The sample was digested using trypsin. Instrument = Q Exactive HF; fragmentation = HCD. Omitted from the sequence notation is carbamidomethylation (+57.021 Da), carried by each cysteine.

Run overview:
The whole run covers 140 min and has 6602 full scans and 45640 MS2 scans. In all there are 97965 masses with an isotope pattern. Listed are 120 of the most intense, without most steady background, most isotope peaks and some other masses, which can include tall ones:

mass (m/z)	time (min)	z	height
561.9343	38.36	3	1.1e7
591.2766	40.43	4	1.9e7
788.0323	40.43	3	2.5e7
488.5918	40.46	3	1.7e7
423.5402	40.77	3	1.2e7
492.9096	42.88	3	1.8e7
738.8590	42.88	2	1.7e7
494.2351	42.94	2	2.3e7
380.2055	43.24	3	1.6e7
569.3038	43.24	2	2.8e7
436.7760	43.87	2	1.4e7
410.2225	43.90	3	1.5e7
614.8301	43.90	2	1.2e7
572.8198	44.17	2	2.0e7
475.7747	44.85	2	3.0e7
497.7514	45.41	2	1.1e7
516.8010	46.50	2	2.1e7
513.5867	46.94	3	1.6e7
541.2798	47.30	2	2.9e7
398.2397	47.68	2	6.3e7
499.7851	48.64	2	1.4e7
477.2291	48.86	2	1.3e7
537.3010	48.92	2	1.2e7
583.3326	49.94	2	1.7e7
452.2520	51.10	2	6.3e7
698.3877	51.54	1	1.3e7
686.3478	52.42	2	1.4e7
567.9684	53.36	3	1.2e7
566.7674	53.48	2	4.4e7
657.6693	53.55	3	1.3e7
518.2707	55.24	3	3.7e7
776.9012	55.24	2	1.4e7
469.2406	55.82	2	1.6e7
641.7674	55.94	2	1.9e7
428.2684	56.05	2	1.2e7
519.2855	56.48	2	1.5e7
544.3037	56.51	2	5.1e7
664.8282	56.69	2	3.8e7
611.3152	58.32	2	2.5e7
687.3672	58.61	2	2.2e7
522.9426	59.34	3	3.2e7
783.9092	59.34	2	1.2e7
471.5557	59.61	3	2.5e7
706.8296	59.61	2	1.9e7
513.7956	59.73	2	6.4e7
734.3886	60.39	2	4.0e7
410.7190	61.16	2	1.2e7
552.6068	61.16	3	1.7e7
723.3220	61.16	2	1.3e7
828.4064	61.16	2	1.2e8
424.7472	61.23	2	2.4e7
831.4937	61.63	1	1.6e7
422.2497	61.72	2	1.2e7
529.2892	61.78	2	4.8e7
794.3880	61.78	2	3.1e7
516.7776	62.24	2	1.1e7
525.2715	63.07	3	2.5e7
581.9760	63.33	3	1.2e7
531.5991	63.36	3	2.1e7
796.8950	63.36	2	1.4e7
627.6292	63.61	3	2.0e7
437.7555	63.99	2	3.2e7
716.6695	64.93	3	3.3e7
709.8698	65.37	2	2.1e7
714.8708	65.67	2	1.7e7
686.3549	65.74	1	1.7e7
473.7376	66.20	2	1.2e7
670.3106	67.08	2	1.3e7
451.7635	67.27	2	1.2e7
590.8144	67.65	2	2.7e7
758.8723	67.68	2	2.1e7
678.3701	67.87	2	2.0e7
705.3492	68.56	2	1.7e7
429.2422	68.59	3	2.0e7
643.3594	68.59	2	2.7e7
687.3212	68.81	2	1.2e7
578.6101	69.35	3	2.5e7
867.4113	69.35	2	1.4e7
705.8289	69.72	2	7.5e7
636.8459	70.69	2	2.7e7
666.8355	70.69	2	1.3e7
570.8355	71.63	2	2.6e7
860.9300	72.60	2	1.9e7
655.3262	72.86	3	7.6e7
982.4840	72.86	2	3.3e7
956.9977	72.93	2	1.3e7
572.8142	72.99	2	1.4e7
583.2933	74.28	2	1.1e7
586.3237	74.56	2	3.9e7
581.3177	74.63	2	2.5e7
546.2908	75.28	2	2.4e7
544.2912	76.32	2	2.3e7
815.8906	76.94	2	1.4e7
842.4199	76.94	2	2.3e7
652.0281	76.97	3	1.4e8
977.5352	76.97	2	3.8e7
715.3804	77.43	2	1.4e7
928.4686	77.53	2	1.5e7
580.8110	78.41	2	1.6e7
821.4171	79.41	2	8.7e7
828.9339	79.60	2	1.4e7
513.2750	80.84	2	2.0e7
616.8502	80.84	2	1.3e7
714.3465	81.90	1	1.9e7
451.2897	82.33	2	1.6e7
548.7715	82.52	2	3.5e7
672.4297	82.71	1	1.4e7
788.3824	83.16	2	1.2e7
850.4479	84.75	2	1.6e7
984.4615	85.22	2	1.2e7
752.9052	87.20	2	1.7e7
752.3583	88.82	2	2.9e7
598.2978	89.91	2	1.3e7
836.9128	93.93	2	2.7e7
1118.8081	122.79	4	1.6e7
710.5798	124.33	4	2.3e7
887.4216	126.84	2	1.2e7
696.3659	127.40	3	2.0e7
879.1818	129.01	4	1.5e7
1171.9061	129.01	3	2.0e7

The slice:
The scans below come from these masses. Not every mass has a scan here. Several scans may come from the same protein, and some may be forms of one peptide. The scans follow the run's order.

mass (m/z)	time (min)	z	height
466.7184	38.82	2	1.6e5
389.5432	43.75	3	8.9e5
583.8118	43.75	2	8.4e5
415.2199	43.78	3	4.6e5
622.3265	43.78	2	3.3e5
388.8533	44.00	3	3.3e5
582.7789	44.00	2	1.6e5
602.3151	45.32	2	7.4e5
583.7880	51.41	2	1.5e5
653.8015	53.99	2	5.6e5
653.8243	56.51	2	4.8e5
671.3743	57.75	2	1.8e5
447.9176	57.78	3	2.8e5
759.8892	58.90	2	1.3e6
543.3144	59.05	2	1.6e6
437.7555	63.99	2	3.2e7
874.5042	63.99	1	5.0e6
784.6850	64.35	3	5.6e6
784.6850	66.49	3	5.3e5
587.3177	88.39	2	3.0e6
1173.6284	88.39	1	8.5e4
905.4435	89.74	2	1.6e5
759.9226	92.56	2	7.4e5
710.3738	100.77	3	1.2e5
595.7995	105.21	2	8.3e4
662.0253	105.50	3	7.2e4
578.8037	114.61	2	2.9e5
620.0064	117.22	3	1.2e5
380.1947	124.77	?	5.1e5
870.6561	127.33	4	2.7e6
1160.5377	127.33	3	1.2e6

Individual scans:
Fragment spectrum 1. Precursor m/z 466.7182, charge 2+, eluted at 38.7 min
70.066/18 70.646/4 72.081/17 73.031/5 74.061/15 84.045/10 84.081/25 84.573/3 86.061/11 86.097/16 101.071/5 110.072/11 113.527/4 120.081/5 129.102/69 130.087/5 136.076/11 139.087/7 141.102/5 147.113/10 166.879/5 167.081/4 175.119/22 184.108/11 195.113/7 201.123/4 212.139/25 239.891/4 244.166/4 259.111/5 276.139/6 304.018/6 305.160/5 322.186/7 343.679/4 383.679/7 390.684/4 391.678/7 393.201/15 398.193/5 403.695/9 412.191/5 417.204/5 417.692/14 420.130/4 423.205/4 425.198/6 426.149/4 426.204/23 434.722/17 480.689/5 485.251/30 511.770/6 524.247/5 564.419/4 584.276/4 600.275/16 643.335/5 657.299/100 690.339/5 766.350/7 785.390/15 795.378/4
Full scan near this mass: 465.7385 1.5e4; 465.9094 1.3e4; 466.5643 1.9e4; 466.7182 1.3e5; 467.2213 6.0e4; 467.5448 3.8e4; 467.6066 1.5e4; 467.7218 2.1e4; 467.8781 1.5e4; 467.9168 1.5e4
Labelled peaks: 657.299 y(5) | 485.251 y(3) | 84.081 Imm-K-17 | 212.139 b(2)-64 | 175.119 y(1) | 434.722 p-64^2 | 600.275 y(4) | 785.390 y(6) | 393.201 y(6)^2 | 136.076 Imm-Y | 322.186 y(2) | 276.139 b(2) | 305.160 a(3) | 120.081 Imm-F | 259.111 b(2)-17
Peptide matches:
1. M[+15.9949]KGDYFR: 95%

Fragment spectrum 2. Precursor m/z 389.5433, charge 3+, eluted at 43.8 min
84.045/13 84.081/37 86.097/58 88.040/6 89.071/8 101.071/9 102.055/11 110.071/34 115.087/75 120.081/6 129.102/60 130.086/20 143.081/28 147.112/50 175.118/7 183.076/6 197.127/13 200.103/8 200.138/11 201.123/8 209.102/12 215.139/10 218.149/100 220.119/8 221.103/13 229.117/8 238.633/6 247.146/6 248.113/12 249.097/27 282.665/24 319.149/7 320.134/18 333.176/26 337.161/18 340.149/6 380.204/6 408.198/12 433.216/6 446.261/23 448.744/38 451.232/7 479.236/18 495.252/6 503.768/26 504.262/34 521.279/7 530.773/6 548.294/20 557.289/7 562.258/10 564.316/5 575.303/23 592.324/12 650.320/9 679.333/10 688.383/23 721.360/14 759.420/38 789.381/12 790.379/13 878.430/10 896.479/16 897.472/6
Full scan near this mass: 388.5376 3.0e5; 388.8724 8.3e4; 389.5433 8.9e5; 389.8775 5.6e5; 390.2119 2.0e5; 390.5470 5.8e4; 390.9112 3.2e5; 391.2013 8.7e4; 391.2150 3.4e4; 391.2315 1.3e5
Labelled peaks: 218.149 y(2) | 115.087 a(2) | 129.102 y(1)-18 | 86.097 Imm-L/I | 147.112 y(1) | 448.744 y(8)^2 | 759.420 y(7) | 84.081 Imm-K-17 | 110.071 Imm-H | 504.262 y(9)-17^2 | 143.081 b(2) | 333.176 y(3) | 503.768 y(9)-18^2 | 688.383 y(6) | 575.303 y(5) | 446.261 y(4) | 548.294 y(10)^2 | 130.086 y(1)-17 | 337.161 int. AQH | 479.236 b(5) | 896.479 y(8) | 721.360 b(7) | 84.045 Imm-E-18 | 408.198 b(4) | 592.324 b(6) | 209.102 int. HA | 200.138 y(2)-18 | 102.055 Imm-E | 101.071 Imm-Q | 200.103 int. AQ | 229.117 int. ID | 201.123 y(2)-17 | 451.232 int. HALE | 557.289 y(5)-18 | 88.040 Imm-D | 380.204 a(4)
Peptide matches:
1. AAQHALEIDAK: 99%

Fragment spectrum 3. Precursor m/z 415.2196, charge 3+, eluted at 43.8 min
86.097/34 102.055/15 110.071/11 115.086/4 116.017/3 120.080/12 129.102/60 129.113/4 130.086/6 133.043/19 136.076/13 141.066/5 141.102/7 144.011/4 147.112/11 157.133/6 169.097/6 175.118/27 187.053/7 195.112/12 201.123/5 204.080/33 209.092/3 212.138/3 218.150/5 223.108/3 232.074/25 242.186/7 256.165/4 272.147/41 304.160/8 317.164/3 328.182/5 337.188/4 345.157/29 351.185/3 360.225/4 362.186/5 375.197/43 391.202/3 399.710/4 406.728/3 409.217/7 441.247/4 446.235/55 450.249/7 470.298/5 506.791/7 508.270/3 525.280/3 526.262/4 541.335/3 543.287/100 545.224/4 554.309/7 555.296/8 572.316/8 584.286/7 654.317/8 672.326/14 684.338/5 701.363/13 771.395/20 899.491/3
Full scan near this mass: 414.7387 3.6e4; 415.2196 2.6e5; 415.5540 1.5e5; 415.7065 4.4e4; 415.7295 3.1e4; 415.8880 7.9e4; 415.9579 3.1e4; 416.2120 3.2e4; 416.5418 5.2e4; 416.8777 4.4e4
Labelled peaks: 543.287 y(5) | 446.235 y(4) | 375.197 y(3) | 272.147 y(5)^2 | 86.097 Imm-L/I | 204.080 a(2) | 345.157 b(3) | 175.118 y(1) | 232.074 b(2) | 771.395 y(7) | 133.043 a(1) | 102.055 Imm-E | 672.326 y(6) | 701.363 b(6) | 654.317 y(6)-18 | 304.160 y(2) | 555.296 b(5)-17 | 572.316 b(5) | 554.309 b(5)-18 | 450.249 y(8)^2 | 242.186 int. IK | 506.791 y(9)^2 | 141.102 int. PA-28 | 409.217 p-18^3 | 169.097 int. PA | 684.338 b(6)-17 | 470.298 int. IKVE | 441.247 y(8)-18^2 | 399.710 b(7)^2 | 129.113 Imm-R | 526.262 y(5)-17 | 899.491 y(8) | 525.280 y(5)-18 | 317.164 a(3) | 351.185 b(6)^2 | 391.202 b(7)-17^2
Peptide matches:
1. CAIKVEPAAER: 99%

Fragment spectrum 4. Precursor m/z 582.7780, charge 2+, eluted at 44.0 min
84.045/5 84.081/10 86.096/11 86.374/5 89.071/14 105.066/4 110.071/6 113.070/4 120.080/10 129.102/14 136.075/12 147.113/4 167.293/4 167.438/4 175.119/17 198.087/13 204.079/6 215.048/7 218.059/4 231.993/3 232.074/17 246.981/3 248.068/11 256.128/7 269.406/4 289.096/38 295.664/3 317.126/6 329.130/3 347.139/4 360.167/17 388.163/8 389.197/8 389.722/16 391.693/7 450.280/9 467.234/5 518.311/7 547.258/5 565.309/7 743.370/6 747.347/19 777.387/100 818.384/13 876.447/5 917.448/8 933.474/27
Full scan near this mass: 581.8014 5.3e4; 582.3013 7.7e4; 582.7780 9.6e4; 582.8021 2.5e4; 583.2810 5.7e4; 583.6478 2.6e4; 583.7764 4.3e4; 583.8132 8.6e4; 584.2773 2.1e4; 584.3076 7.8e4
Labelled peaks: 777.387 y(6) | 289.096 b(3) | 933.474 y(8) | 175.119 y(1) | 232.074 b(2) | 360.167 a(4) | 120.080 Imm-F | 84.081 Imm-K-17 | 450.280 y(3) | 389.197 y(6)^2 | 388.163 b(4) | 565.309 y(4) | 317.126 int. CGV | 204.079 a(2) | 876.447 y(7) | 547.258 y(9)^2 | 218.059 int. CG
Peptide matches:
1. ACGVPDDKFR: 99%

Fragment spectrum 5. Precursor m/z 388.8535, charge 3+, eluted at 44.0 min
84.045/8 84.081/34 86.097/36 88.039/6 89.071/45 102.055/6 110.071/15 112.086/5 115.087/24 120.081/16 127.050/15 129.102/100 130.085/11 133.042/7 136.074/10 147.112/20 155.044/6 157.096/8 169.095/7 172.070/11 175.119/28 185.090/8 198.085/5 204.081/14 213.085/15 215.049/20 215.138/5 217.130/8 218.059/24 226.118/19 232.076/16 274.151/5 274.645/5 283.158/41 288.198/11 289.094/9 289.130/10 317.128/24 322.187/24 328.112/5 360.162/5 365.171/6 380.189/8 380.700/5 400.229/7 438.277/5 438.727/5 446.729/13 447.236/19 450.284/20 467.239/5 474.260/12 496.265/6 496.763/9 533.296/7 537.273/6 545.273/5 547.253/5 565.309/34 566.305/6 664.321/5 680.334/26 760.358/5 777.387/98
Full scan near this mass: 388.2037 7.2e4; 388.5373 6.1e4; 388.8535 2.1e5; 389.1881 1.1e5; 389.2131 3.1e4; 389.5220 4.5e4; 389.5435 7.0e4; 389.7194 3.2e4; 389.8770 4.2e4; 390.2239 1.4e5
The same neutral mass as scan 4, at another charge and at about the same time. The peaks in common include scan 4's b(2), b(3), y(1), y(3), y(4), y(6) and y(9)^2.
Labelled peaks: 777.387 y(6) | 283.158 y(4)^2 | 565.309 y(4) | 84.081 Imm-K-17 | 175.119 y(1) | 680.334 y(5) | 322.187 y(2) | 317.128 int. CGV | 450.284 y(3) | 232.076 b(2) | 120.081 Imm-F | 204.081 a(2) | 289.094 b(3) | 380.189 y(6)-18^2 | 217.130 y(3)-17^2 | 133.042 Imm-C(cam) | 365.171 y(9)^3 | 88.039 Imm-D | 438.727 y(7)^2 | 547.253 y(9)^2 | 467.239 y(8)^2 | 328.112 int. PDD | 274.645 y(4)-17^2 | 760.358 y(6)-17 | 112.086 Imm-R-17 | 274.151 y(4)-18^2
Peptide matches:
1. ACGVPDDKFR: 99%

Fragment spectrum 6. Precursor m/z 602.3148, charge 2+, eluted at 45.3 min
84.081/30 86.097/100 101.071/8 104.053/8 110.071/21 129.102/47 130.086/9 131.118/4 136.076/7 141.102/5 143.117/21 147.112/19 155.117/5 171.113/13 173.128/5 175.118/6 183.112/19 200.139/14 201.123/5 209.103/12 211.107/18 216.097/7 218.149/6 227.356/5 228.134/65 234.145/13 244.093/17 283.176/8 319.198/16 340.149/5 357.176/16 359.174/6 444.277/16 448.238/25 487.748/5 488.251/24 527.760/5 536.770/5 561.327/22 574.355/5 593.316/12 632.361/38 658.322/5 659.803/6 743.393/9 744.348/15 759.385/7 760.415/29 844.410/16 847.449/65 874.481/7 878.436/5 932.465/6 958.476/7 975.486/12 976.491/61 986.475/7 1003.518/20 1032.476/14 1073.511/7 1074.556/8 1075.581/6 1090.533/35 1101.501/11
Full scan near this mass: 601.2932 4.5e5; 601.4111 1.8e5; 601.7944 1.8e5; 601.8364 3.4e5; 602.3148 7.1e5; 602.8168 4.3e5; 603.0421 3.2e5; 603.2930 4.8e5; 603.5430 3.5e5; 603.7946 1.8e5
Labelled peaks: 86.097 Imm-L/I | 847.449 y(8) | 129.102 y(1)-18 | 632.361 y(6) | 84.081 Imm-K-17 | 760.415 y(7) | 448.238 y(4) | 561.327 y(5) | 147.112 y(1) | 244.093 b(2) | 319.198 y(3) | 357.176 b(3) | 200.139 y(2)-18 | 593.316 p-18^2 | 743.393 y(7)-17 | 130.086 y(1)-17 | 101.071 a(1) | 216.097 a(2) | 958.476 a(9) | 986.475 b(9) | 218.149 y(2) | 201.123 y(2)-17 | 340.149 b(3)-17
Peptide matches:
1. QDISQALETAK: 99%

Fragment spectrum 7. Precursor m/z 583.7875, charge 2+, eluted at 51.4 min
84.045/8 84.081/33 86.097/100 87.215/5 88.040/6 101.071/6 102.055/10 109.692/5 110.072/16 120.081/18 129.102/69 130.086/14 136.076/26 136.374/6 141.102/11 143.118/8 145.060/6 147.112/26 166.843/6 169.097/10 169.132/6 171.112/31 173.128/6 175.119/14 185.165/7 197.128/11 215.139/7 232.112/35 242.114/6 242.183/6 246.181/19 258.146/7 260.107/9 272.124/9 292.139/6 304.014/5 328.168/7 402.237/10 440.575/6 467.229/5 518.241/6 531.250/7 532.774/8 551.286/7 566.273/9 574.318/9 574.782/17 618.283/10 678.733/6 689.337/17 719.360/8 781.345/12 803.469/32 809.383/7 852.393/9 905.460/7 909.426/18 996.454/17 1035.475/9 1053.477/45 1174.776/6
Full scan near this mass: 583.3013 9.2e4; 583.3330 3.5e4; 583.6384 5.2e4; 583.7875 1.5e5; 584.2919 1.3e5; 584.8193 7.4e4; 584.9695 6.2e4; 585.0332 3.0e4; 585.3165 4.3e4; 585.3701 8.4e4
Labelled peaks: 86.097 Imm-L/I | 129.102 y(1)-18 | 1053.477 y(10) | 84.081 Imm-K-17 | 171.112 b(2) | 136.076 Imm-Y | 147.112 y(1) | 246.181 y(2) | 909.426 y(8) | 996.454 y(9) | 689.337 y(6) | 574.782 p-18^2 | 130.086 y(1)-17 | 1035.475 y(10)-18 | 852.393 y(7) | 574.318 y(5) | 143.118 a(2) | 258.146 b(3) | 518.241 y(10)-18^2 | 145.060 int. GS | 88.040 Imm-D
Peptide matches:
1. IGSGYDNVDVK: 99%

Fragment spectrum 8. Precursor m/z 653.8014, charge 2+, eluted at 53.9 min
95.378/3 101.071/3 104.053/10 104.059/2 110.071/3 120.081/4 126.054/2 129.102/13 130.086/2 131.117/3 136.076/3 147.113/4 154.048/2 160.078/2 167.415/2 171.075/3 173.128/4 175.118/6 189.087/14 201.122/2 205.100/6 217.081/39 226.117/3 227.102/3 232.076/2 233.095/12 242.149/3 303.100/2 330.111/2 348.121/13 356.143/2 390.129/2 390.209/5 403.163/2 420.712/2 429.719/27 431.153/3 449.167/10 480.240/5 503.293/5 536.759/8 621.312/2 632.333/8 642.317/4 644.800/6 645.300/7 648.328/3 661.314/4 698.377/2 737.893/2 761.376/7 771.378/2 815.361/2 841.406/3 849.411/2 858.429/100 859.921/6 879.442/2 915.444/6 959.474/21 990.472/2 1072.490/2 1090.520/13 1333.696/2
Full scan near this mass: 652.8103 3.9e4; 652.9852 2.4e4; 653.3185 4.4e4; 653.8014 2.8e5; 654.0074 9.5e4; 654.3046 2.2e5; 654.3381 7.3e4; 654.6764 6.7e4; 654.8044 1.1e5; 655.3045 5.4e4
Labelled peaks: 858.429 y(7) | 217.081 b(2) | 429.719 y(7)^2 | 959.474 y(8) | 189.087 a(2) | 348.121 b(3) | 1090.520 y(9) | 233.095 int. MT | 449.167 b(4) | 104.053 Imm-M | 536.759 y(9)-18^2 | 632.333 y(5) | 645.300 p-18^2 iso1 | 761.376 y(6) | 175.118 y(1) | 644.800 p-18^2 | 205.100 int. MT-28 | 480.240 y(8)^2 | 503.293 y(4) | 390.209 y(3) | 173.128 int. LS-28 | 101.071 Imm-Q | 431.153 b(4)-18 | 227.102 int. PE | 841.406 y(7)-17 | 420.712 y(7)-18^2 | 330.111 b(3)-18 | 201.122 int. LS | 356.143 int. PEE
Peptide matches:
1. SEMTPEELSQR: 99%

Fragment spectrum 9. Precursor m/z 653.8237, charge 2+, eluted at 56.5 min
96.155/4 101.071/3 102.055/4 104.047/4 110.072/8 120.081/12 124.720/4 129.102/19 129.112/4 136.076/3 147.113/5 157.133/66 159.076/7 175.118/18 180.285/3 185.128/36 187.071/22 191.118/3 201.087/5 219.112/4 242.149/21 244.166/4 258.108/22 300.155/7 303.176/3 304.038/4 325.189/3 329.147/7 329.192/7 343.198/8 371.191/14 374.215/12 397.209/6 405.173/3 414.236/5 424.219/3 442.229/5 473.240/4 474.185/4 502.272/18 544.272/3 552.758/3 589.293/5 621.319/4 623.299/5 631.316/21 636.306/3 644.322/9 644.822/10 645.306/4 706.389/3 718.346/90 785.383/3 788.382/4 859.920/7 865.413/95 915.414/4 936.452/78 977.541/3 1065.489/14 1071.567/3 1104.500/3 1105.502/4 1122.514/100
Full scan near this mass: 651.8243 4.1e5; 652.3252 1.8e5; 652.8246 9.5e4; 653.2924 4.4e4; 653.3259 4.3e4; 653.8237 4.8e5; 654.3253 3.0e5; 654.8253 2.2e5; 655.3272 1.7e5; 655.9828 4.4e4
Labelled peaks: 1122.514 y(10) | 865.413 y(7) | 718.346 y(6) | 936.452 y(8) | 157.133 a(2) | 185.128 b(2) | 258.108 int. EQ | 187.071 int. GE | 242.149 b(3) | 175.118 y(1) | 371.191 b(4) | 1065.489 y(9) | 120.081 Imm-F | 644.822 p-18^2 | 343.198 a(4) | 329.147 int. AEQ | 159.076 int. GE-28 | 300.155 int. LGE | 414.236 a(5) | 442.229 b(5) | 589.293 b(6) | 201.087 int. EA | 219.112 int. AF | 102.055 Imm-E | 1105.502 y(10)-18 iso1 | 129.112 Imm-R | 645.306 p-17^2 | 1104.500 y(10)-18 | 303.176 y(2) | 552.758 y(10)-18^2 | 405.173 int. GEAF | 101.071 Imm-Q | 424.219 b(5)-18 | 191.118 int. AF-28
Peptide matches:
1. ALGEAFAEQSQR: 99%

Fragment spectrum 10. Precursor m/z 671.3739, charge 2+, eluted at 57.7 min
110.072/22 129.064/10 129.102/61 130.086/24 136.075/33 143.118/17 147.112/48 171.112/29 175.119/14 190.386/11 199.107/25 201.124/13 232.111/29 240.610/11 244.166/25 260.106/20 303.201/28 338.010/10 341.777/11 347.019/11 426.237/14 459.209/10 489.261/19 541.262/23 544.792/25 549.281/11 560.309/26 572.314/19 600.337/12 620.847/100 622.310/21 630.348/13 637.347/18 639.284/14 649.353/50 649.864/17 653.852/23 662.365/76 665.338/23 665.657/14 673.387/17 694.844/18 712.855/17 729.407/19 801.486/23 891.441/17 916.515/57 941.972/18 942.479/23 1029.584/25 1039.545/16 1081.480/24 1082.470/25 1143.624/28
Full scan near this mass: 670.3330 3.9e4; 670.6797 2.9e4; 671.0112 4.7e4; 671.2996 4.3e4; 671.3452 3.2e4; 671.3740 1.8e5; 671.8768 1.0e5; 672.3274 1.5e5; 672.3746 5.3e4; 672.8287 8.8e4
Labelled peaks: 620.847 y(12)^2 | 662.365 p-18^2 | 129.102 y(1)-18 | 916.515 y(9) | 147.112 y(1) | 171.112 a(2) | 303.201 y(3) | 1143.624 y(11) | 560.309 y(6) | 1029.584 y(10) | 199.107 b(2) | 130.086 y(1)-17 | 801.486 y(8) | 541.262 b(5) | 572.314 y(11)^2 | 489.261 y(5) | 673.387 y(7) | 1039.545 b(10) | 426.237 b(4) | 129.064 int. AG
Peptide matches:
1. TPNLDKLAGEGVK: 99%

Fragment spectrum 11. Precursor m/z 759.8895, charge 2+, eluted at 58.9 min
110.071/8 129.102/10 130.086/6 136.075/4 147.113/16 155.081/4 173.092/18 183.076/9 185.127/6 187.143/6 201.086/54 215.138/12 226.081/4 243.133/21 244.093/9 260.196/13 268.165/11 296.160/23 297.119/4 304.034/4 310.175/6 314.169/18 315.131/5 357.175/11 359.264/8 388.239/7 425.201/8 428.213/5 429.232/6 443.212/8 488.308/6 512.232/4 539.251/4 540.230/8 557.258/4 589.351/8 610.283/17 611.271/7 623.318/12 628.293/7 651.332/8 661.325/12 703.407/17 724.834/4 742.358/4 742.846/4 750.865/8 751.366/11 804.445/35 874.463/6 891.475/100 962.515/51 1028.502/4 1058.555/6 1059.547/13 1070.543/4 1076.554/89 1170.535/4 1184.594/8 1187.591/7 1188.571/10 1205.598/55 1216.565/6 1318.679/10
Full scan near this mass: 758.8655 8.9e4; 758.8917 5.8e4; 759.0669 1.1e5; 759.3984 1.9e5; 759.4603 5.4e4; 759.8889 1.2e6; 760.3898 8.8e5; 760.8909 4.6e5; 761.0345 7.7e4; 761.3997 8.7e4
Labelled peaks: 891.475 y(8) | 1076.554 y(10) | 1205.598 y(11) | 201.086 b(2) | 962.515 y(9) | 804.445 y(7) | 296.160 b(3)-18 | 243.133 int. LE | 314.169 b(3) | 173.092 a(2) | 610.283 b(6)-18 | 147.113 y(1) | 260.196 y(2) | 215.138 int. LE-28 | 357.175 int. LEN | 751.366 p-17^2 | 1188.571 y(11)-17 | 1318.679 y(12) | 129.102 y(1)-18 | 183.076 b(2)-18 | 244.093 int. EN | 540.230 b(5)-17 | 443.212 b(4) | 359.264 y(3) | 651.332 y(12)-17^2 | 589.351 y(5) | 425.201 b(4)-18 | 1187.591 y(11)-18 | 611.271 b(6)-17 | 628.293 b(6) | 185.127 int. AL | 130.086 y(1)-17 | 488.308 y(4) | 1058.555 y(10)-18 | 315.131 int. ENA | 428.213 int. ALEN | 539.251 b(5)-18 | 226.081 int. EN-18 | 557.258 b(5) | 297.119 int. ENA-18
Peptide matches:
1. EALENASTNTEVLK: 99%

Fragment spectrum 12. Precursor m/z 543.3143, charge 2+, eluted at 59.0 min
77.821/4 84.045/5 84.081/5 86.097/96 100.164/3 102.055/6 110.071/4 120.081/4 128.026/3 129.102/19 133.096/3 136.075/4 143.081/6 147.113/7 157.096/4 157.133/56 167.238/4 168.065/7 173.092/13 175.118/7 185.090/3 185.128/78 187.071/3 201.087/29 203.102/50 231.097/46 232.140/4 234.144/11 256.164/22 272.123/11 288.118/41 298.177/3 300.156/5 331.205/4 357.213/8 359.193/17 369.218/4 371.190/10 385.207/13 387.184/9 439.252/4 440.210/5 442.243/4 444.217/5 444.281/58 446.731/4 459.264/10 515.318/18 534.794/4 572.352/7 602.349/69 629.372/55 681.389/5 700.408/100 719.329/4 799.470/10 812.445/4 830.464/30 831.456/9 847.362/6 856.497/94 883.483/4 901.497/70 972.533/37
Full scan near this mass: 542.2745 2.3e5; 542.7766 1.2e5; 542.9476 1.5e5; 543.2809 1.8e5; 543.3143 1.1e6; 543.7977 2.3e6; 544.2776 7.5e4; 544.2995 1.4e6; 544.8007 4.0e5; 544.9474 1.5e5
Labelled peaks: 86.097 Imm-L/I | 185.128 b(2) | 901.497 y(9) | 602.349 y(6) | 444.281 y(4) | 157.133 a(2) | 972.533 y(10) | 830.464 y(8) | 201.087 int. AE | 256.164 b(3) | 129.102 y(1)-18 | 515.318 y(5) | 173.092 int. AE-28 | 385.207 b(4) | 234.144 y(2) | 272.123 int. AAE | 371.190 int. AAEV | 357.213 a(4) | 147.113 y(1) | 143.081 int. AA | 102.055 Imm-E | 84.045 Imm-E-18 | 84.081 Imm-K-17 | 300.156 int. AEV | 442.243 y(9)-18^2 | 883.483 y(9)-18 | 534.794 p-17^2 | 812.445 y(8)-18 | 298.177 int. PLS
Peptide matches:
1. IAAEVSAPLSK: 99%
Probably co-isolated: TEGVAGLQVGR, charge 2, m/z 543.80; its peaks: 175.118 y(1) | 231.097 b(2) | 232.140 y(2) | 288.118 b(3) | 331.205 y(3) | 387.184 b(4) | 459.264 y(4) | 572.352 y(5) | 629.372 y(6) | 700.408 y(7) | 856.497 y(9)

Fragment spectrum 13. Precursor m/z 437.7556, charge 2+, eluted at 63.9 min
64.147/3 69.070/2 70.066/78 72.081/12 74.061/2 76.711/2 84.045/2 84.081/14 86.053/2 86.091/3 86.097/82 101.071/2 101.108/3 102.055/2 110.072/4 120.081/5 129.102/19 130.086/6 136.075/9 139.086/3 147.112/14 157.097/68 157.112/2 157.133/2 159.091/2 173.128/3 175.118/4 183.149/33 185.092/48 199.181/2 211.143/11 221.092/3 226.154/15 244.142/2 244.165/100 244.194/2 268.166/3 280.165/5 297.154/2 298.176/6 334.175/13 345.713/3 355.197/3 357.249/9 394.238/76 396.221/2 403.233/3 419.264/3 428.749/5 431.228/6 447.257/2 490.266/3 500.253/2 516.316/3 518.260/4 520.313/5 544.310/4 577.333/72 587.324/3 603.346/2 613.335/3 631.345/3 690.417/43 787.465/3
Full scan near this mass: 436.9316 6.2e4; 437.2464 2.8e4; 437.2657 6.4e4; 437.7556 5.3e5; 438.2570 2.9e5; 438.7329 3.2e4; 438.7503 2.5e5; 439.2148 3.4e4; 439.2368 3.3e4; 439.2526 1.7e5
Labelled peaks: 244.165 y(2) | 86.097 Imm-L/I | 70.066 Imm-P | 394.238 y(7)^2 | 577.333 y(5) | 157.097 a(2) | 185.092 b(2) | 690.417 y(6) | 183.149 int. PI-28 | 129.102 y(1)-18 | 226.154 y(2)-18 | 84.081 Imm-K-17 | 147.112 y(1) | 334.175 int. IGY | 211.143 int. PI | 136.075 Imm-Y | 357.249 y(3) | 431.228 int. PIGY | 298.176 b(3) | 130.086 y(1)-17 | 280.165 b(3)-18 | 520.313 y(4) | 428.749 p-18^2 | 544.310 int. PIGYL | 518.260 b(5) | 787.465 y(7) | 613.335 b(6)-18 | 490.266 a(5) | 221.092 int. GY | 355.197 b(4) | 345.713 y(6)^2 | 631.345 b(6) | 268.166 int. PIG | 101.108 Imm-K | 447.257 int. IGYL | 603.346 a(6) | 500.253 b(5)-18
Peptide matches:
1. SPIGYLPK: 99%

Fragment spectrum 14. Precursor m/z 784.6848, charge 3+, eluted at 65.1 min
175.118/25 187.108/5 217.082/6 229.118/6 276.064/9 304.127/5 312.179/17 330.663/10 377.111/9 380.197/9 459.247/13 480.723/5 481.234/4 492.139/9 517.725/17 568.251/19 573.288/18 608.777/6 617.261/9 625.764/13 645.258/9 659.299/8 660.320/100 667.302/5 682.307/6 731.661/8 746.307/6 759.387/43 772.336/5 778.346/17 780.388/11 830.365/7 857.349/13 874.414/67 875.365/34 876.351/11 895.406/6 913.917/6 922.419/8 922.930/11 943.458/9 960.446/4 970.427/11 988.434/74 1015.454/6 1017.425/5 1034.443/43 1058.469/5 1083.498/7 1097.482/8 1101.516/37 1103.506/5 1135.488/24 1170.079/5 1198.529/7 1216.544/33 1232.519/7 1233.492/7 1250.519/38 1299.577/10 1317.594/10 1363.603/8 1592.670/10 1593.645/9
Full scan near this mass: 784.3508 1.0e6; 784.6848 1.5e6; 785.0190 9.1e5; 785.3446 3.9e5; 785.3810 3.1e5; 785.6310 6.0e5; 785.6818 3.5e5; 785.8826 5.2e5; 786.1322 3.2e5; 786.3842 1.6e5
Labelled peaks: no ion series assigned
Peptide matches: no reliable match

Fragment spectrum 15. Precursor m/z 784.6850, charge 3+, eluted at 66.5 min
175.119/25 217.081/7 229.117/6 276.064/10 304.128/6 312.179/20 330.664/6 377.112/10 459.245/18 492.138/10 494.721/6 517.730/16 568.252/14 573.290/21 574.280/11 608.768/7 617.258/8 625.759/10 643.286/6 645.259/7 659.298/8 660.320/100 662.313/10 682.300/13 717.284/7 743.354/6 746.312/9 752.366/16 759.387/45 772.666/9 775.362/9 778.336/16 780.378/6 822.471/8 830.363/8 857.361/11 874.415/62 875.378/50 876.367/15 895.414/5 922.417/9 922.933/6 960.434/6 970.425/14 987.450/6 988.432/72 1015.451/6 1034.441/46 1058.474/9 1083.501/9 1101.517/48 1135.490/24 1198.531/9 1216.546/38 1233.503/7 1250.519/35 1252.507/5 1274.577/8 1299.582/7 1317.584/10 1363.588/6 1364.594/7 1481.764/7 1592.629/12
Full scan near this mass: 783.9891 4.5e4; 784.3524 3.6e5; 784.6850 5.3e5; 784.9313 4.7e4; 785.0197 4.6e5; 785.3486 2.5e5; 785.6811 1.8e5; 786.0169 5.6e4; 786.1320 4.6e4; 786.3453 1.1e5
Labelled peaks: no ion series assigned
Peptide matches: no peptide assigned

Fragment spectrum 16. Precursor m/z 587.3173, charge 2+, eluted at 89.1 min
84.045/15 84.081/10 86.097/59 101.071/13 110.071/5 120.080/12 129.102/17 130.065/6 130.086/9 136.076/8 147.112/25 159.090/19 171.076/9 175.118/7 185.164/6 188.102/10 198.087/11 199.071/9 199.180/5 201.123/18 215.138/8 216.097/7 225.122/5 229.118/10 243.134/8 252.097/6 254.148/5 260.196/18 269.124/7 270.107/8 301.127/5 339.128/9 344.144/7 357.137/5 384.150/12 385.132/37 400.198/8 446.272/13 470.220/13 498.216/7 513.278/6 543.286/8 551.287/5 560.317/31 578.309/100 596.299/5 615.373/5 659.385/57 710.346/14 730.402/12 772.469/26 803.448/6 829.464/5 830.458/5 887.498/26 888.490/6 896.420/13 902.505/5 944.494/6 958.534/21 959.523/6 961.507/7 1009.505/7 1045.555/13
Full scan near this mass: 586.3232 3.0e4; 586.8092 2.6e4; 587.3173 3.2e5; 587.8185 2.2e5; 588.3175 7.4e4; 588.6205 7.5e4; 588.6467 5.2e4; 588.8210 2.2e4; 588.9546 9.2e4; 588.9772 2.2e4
Labelled peaks: 578.309 p-18^2 | 86.097 Imm-L/I | 659.385 y(5) | 385.132 b(4)-17 | 560.317 y(4) | 772.469 y(6) | 887.498 y(7) | 147.112 y(1) | 958.534 y(8) | 159.090 Imm-W | 260.196 y(2) | 201.123 int. DI-28 | 129.102 y(1)-18 | 84.045 Imm-Q-17 | 710.346 b(7)-18 | 1045.555 y(9) | 101.071 a(1) | 896.420 b(8)-18 | 446.272 y(3) | 384.150 b(4)-18 | 198.087 b(2)-18 | 229.118 int. DI | 84.081 Imm-K-17 | 188.102 a(2) | 199.071 b(2)-17 | 130.086 y(1)-17 | 543.286 y(4)-17 | 270.107 b(3)-17 | 400.198 int. VNW | 216.097 b(2) | 498.216 b(5)-17 | 269.124 b(3)-18 | 1009.505 b(9)-18 | 513.278 int. IVNW | 301.127 int. NW | 596.299 b(6)-18
Peptide matches:
1. QSADIVNWLK: 99%

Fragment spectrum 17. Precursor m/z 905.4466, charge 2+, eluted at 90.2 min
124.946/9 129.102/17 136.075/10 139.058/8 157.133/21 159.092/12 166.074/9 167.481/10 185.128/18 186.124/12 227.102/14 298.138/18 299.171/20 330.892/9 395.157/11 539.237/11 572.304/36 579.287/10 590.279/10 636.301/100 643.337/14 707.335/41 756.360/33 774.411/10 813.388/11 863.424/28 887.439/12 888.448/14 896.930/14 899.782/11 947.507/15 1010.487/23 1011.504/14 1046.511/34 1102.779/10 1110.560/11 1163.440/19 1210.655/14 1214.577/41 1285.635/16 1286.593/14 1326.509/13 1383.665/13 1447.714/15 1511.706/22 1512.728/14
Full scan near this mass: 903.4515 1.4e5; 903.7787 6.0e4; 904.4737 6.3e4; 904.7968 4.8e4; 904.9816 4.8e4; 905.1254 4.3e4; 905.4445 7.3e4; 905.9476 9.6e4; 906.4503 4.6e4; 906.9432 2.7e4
Labelled peaks: 636.301 y(6) | 707.335 y(7) | 1214.577 y(12) | 572.304 y(6)-64 | 756.360 y(15)^2 | 863.424 y(9) | 1010.487 y(10) | 1511.706 y(15) | 157.133 a(2) | 299.171 b(3) | 298.138 int. PEA | 185.128 b(2) | 129.102 y(1)-18 | 1285.635 y(13) | 1447.714 y(15)-64 | 896.930 p-17^2 | 227.102 int. PE | 643.337 y(7)-64 | 813.388 y(16)^2 | 579.287 y(11)^2
Peptide matches:
1. AINPEAGFFGVAPGTSM[+15.9949]K: 98%

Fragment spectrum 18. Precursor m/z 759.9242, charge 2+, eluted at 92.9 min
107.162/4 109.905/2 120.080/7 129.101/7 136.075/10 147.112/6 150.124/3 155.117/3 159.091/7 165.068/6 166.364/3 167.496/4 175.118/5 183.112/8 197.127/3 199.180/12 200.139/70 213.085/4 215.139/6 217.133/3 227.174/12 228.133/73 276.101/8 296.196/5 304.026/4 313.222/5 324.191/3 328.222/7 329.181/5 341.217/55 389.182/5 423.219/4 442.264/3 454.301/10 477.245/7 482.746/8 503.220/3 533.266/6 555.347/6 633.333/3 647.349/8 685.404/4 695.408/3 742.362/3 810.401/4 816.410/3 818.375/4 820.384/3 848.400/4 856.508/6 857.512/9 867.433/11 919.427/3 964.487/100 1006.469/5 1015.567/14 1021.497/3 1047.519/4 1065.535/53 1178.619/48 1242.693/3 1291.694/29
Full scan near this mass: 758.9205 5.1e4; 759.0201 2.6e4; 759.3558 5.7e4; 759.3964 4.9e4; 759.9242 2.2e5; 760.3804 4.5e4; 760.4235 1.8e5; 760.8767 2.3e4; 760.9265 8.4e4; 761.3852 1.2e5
Labelled peaks: 964.487 y(9) | 228.133 b(2) | 200.139 a(2) | 341.217 b(3) | 1065.535 y(10) | 1178.619 y(11) | 1291.694 y(12) | 199.180 int. II-28 | 227.174 int. II | 867.433 y(8) | 136.075 Imm-Y | 454.301 b(4) | 647.349 y(6) | 482.746 y(9)^2 | 328.222 int. IIT | 129.101 y(1)-18 | 477.245 y(4) | 147.112 y(1) | 215.139 int. IT | 555.347 b(5) | 533.266 y(10)^2 | 313.222 a(3) | 1047.519 y(10)-18 | 197.127 int. IT-18 | 324.191 b(3)-17
Peptide matches:
1. NIIITPGYGLCVAK: 99%

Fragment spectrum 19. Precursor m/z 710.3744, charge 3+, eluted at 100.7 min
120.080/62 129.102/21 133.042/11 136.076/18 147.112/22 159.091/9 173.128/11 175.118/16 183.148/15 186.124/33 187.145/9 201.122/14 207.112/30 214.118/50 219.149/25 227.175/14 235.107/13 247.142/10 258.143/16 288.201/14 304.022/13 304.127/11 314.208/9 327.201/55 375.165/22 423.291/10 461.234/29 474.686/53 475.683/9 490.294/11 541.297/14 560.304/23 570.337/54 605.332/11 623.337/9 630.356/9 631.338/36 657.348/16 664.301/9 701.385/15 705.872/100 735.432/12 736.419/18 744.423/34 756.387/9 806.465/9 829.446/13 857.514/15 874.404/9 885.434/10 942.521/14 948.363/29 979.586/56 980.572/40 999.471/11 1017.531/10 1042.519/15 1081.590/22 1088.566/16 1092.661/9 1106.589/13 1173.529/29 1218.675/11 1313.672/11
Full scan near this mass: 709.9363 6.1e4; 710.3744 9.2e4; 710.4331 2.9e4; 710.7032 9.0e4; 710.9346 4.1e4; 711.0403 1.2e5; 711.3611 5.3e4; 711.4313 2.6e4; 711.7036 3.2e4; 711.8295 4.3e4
Labelled peaks: 705.872 y(14)^2 | 120.080 Imm-F | 327.201 int. VIN | 214.118 int. VGG | 631.338 y(7) | 744.423 y(8) | 207.112 a(2) | 461.234 y(5) | 560.304 y(6) | 375.165 b(4)-18 | 147.112 y(1) | 129.102 y(1)-18 | 1088.566 y(11) | 258.143 y(2)-18 | 657.348 y(13)^2 | 857.514 y(9) | 235.107 b(2) | 133.042 Imm-C(cam) | 605.332 b(6) | 1313.672 y(13) | 304.127 b(3)-18 | 1017.531 y(10)
Peptide matches:
1. SFSAVINPPQACILAVGGAEK: 99%

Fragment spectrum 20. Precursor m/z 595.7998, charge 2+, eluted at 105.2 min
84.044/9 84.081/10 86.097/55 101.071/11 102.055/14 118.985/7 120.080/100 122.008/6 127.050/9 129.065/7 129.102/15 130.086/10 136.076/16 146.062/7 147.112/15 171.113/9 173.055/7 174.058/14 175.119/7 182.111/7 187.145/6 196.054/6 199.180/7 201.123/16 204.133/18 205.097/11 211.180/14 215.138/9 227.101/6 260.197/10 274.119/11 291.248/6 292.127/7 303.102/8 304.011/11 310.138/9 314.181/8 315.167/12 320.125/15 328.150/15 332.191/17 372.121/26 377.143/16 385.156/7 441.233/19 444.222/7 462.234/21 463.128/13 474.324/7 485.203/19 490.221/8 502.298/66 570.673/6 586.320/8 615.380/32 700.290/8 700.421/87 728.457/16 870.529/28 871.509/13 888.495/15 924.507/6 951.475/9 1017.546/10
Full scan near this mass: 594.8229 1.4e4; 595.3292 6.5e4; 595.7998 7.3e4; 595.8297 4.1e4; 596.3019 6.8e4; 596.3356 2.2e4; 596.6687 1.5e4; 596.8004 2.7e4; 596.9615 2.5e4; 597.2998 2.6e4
Labelled peaks: 502.298 y(5) | 86.097 Imm-L/I | 615.380 y(6) | 204.133 y(2) | 332.191 y(3) | 728.457 y(7) | 129.102 y(1)-18 | 147.112 y(1) | 888.495 y(8) | 102.055 Imm-E | 174.058 b(1) | 463.128 b(3) | 315.167 y(3)-17 | 101.071 Imm-Q | 130.086 y(1)-17 | 84.081 Imm-K-17 | 1017.546 y(9) | 84.044 Imm-E-18 | 303.102 b(2) | 314.181 y(3)-18 | 146.062 a(1) | 444.222 int. CLIG
Peptide matches:
1. [+42.0106]-MECLIGIQGK: 99%

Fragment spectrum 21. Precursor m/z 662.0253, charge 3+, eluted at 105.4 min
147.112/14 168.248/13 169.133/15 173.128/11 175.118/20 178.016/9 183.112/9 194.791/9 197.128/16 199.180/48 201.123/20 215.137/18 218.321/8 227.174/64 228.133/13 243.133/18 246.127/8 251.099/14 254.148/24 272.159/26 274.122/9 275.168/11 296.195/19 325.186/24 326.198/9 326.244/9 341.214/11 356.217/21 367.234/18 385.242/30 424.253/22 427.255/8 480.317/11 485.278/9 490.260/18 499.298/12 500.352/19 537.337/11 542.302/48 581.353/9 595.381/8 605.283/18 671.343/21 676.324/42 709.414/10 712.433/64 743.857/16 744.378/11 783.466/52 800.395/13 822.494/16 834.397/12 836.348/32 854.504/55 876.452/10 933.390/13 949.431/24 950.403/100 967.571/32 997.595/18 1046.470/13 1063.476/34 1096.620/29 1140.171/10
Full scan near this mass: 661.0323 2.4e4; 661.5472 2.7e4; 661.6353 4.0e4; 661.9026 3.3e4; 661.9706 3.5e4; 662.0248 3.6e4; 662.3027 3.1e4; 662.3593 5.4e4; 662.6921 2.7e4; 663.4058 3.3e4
Labelled peaks: 950.403 y(9) | 676.324 y(7) | 1063.476 y(10) | 836.348 y(8) | 385.242 b(4) | 272.159 int. SLA | 325.186 int. PVGA | 254.148 int. PVG | 424.253 int. PVGAV | 201.123 b(2) | 296.195 b(3)-18 | 490.260 y(5) | 605.283 y(6) | 367.234 b(4)-18 | 743.857 y(15)^2 | 822.494 b(9) | 147.112 y(1) | 933.390 y(9)-17 | 228.133 int. VGA | 1046.470 y(10)-17 | 800.395 y(16)^2 | 173.128 a(2) | 480.317 b(5)-18 | 341.214 int. GAVI | 537.337 int. PVGAVI | 275.168 y(3) | 183.112 b(2)-18 | 595.381 b(6)
Peptide matches:
1. ISLALPVGAVINCADNTGAK: 99%

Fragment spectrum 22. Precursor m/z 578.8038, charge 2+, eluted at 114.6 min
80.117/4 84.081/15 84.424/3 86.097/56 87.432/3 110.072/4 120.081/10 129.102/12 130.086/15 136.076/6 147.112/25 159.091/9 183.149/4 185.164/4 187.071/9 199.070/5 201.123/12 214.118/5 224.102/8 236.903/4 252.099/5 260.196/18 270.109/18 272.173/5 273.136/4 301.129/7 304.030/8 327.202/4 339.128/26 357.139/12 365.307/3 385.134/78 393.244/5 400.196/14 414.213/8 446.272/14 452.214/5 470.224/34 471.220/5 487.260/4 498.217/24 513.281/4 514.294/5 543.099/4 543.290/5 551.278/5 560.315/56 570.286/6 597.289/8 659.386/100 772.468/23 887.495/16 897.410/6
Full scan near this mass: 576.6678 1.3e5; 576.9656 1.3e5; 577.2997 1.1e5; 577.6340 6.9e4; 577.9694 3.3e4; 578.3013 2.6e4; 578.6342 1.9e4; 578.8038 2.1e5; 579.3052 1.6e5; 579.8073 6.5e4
Relative to scan 16, the neutral mass is about 17.03 Da lighter. The peaks in common include that scan's y(1), y(2), y(3), y(4), y(5), y(6) and y(7). Shifted by that mass: that scan's b(2) to 199.070.
Labelled peaks: 659.386 y(5) | 385.134 b(4) | 86.097 Imm-L/I | 560.315 y(4) | 470.224 a(5) | 147.112 y(1) | 498.217 b(5) | 772.468 y(6) | 260.196 y(2) | 270.109 b(3) | 887.495 y(7) | 130.086 y(1)-17 | 84.081 Imm-K-17 | 446.272 y(3) | 400.196 int. VNW | 129.102 y(1)-18 | 357.139 a(4) | 159.091 Imm-W | 187.071 int. AD | 414.213 int. NWL | 597.289 b(6) | 301.129 int. NW | 897.410 b(8) | 570.286 p-17^2 | 252.099 b(3)-18 | 543.290 y(4)-17 | 199.070 b(2) | 214.118 int. VN | 513.281 int. IVNW | 273.136 int. NW-28 | 327.202 int. IVN
Peptide matches:
1. [-17.0265]-QSADIVNWLK: 99%

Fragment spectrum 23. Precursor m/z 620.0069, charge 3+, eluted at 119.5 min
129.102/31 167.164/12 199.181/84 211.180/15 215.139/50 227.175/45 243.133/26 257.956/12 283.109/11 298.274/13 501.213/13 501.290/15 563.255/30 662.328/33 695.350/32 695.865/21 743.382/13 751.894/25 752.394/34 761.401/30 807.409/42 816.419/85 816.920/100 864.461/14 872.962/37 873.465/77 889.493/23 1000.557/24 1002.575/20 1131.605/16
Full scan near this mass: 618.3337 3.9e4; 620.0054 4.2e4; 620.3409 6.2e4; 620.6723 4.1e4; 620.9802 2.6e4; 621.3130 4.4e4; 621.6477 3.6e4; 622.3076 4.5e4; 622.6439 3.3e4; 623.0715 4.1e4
Labelled peaks: 816.920 y(14)^2 iso1 | 816.419 y(14)^2 | 199.181 a(2) | 873.465 y(15)^2 iso1 | 215.139 int. LE-28 | 227.175 b(2) | 807.409 y(14)-18^2 | 872.962 y(15)^2 | 752.394 y(13)^2 iso1 | 662.328 y(6) | 695.350 y(12)^2 | 129.102 y(1)-18 | 563.255 y(5) | 761.401 y(7) | 243.133 int. LE | 751.894 y(13)^2 | 889.493 y(8) | 1002.575 y(9) | 1131.605 y(10) | 864.461 y(15)-17^2 | 743.382 y(13)-17^2
Peptide matches:
1. ILELEEELKVVGNNMK: 99%

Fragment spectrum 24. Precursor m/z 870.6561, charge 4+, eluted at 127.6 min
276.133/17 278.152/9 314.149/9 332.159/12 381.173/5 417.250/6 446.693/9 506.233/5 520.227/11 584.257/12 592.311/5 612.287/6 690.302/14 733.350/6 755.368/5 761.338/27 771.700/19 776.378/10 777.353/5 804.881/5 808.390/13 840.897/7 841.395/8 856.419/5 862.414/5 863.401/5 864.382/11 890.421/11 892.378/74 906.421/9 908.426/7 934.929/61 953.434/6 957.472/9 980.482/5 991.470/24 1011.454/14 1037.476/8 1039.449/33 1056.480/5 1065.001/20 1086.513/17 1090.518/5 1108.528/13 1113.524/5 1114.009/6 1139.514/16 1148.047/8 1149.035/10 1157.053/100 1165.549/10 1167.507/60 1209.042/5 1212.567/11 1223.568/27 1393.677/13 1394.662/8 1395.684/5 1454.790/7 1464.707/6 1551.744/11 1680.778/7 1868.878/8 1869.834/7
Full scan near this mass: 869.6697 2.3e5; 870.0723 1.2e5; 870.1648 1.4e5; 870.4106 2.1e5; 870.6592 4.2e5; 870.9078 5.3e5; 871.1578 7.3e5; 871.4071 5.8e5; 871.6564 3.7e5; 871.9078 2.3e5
Labelled peaks: 1157.053 y(21)^2 | 892.378 b(7) | 934.929 y(17)^2 | 1167.507 b(9) | 1039.449 b(8) | 1223.568 y(10) | 761.338 b(6) | 991.470 y(18)^2 | 1065.001 y(19)^2 | 771.700 y(21)^3 | 1086.513 y(9) | 276.133 int. FQ | 1139.514 a(9) | 690.302 b(5) | 1011.454 a(8) | 1108.528 y(20)^2 | 1393.677 y(12) | 584.257 b(9)^2 | 332.159 int. PSF | 1551.744 y(14) | 520.227 b(8)^2 | 1212.567 y(22)-17^2 | 864.382 a(7) | 776.378 y(14)^2 | 957.472 y(8) | 278.152 y(2) | 906.421 y(16)^2 | 314.149 int. PSF-18 | 446.693 b(7)^2 | 841.395 y(15)^2 iso1 | 1148.047 y(21)-18^2 | 840.897 y(15)^2 | 1680.778 y(15) | 1464.707 y(13) | 612.287 y(10)^2 | 856.419 y(7) | 755.368 y(6) | 863.401 y(23)^3 | 592.311 y(5) | 381.173 b(6)^2 | 1056.480 y(19)-17^2
Peptide matches:
1. FRCPEAMFQPSFLGMESAGIHETTYNSIMK: 99%

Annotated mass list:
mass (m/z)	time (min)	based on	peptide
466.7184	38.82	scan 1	M[+15.9949]KGDYFR
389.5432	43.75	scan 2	AAQHALEIDAK
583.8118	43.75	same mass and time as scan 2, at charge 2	AAQHALEIDAK
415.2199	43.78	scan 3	CAIKVEPAAER
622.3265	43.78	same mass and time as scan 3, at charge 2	CAIKVEPAAER
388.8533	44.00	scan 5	ACGVPDDKFR
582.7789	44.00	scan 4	ACGVPDDKFR
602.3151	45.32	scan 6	QDISQALETAK
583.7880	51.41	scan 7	IGSGYDNVDVK
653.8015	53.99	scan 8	SEMTPEELSQR
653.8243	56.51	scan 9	ALGEAFAEQSQR
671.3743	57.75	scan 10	TPNLDKLAGEGVK
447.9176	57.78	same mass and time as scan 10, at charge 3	TPNLDKLAGEGVK
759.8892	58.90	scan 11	EALENASTNTEVLK
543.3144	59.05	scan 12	IAAEVSAPLSK
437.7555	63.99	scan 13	SPIGYLPK
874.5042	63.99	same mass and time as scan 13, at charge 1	SPIGYLPK
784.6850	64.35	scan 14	unassigned
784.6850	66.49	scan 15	unassigned
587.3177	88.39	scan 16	QSADIVNWLK
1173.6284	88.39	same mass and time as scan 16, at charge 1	QSADIVNWLK
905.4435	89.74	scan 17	AINPEAGFFGVAPGTSM[+15.9949]K
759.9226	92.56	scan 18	NIIITPGYGLCVAK
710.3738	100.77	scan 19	SFSAVINPPQACILAVGGAEK
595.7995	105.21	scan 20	[+42.0106]-MECLIGIQGK
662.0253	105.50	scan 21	ISLALPVGAVINCADNTGAK
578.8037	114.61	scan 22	[-17.0265]-QSADIVNWLK
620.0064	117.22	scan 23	ILELEEELKVVGNNMK
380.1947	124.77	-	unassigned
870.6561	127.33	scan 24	FRCPEAMFQPSFLGMESAGIHETTYNSIMK
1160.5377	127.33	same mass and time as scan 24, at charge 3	FRCPEAMFQPSFLGMESAGIHETTYNSIMK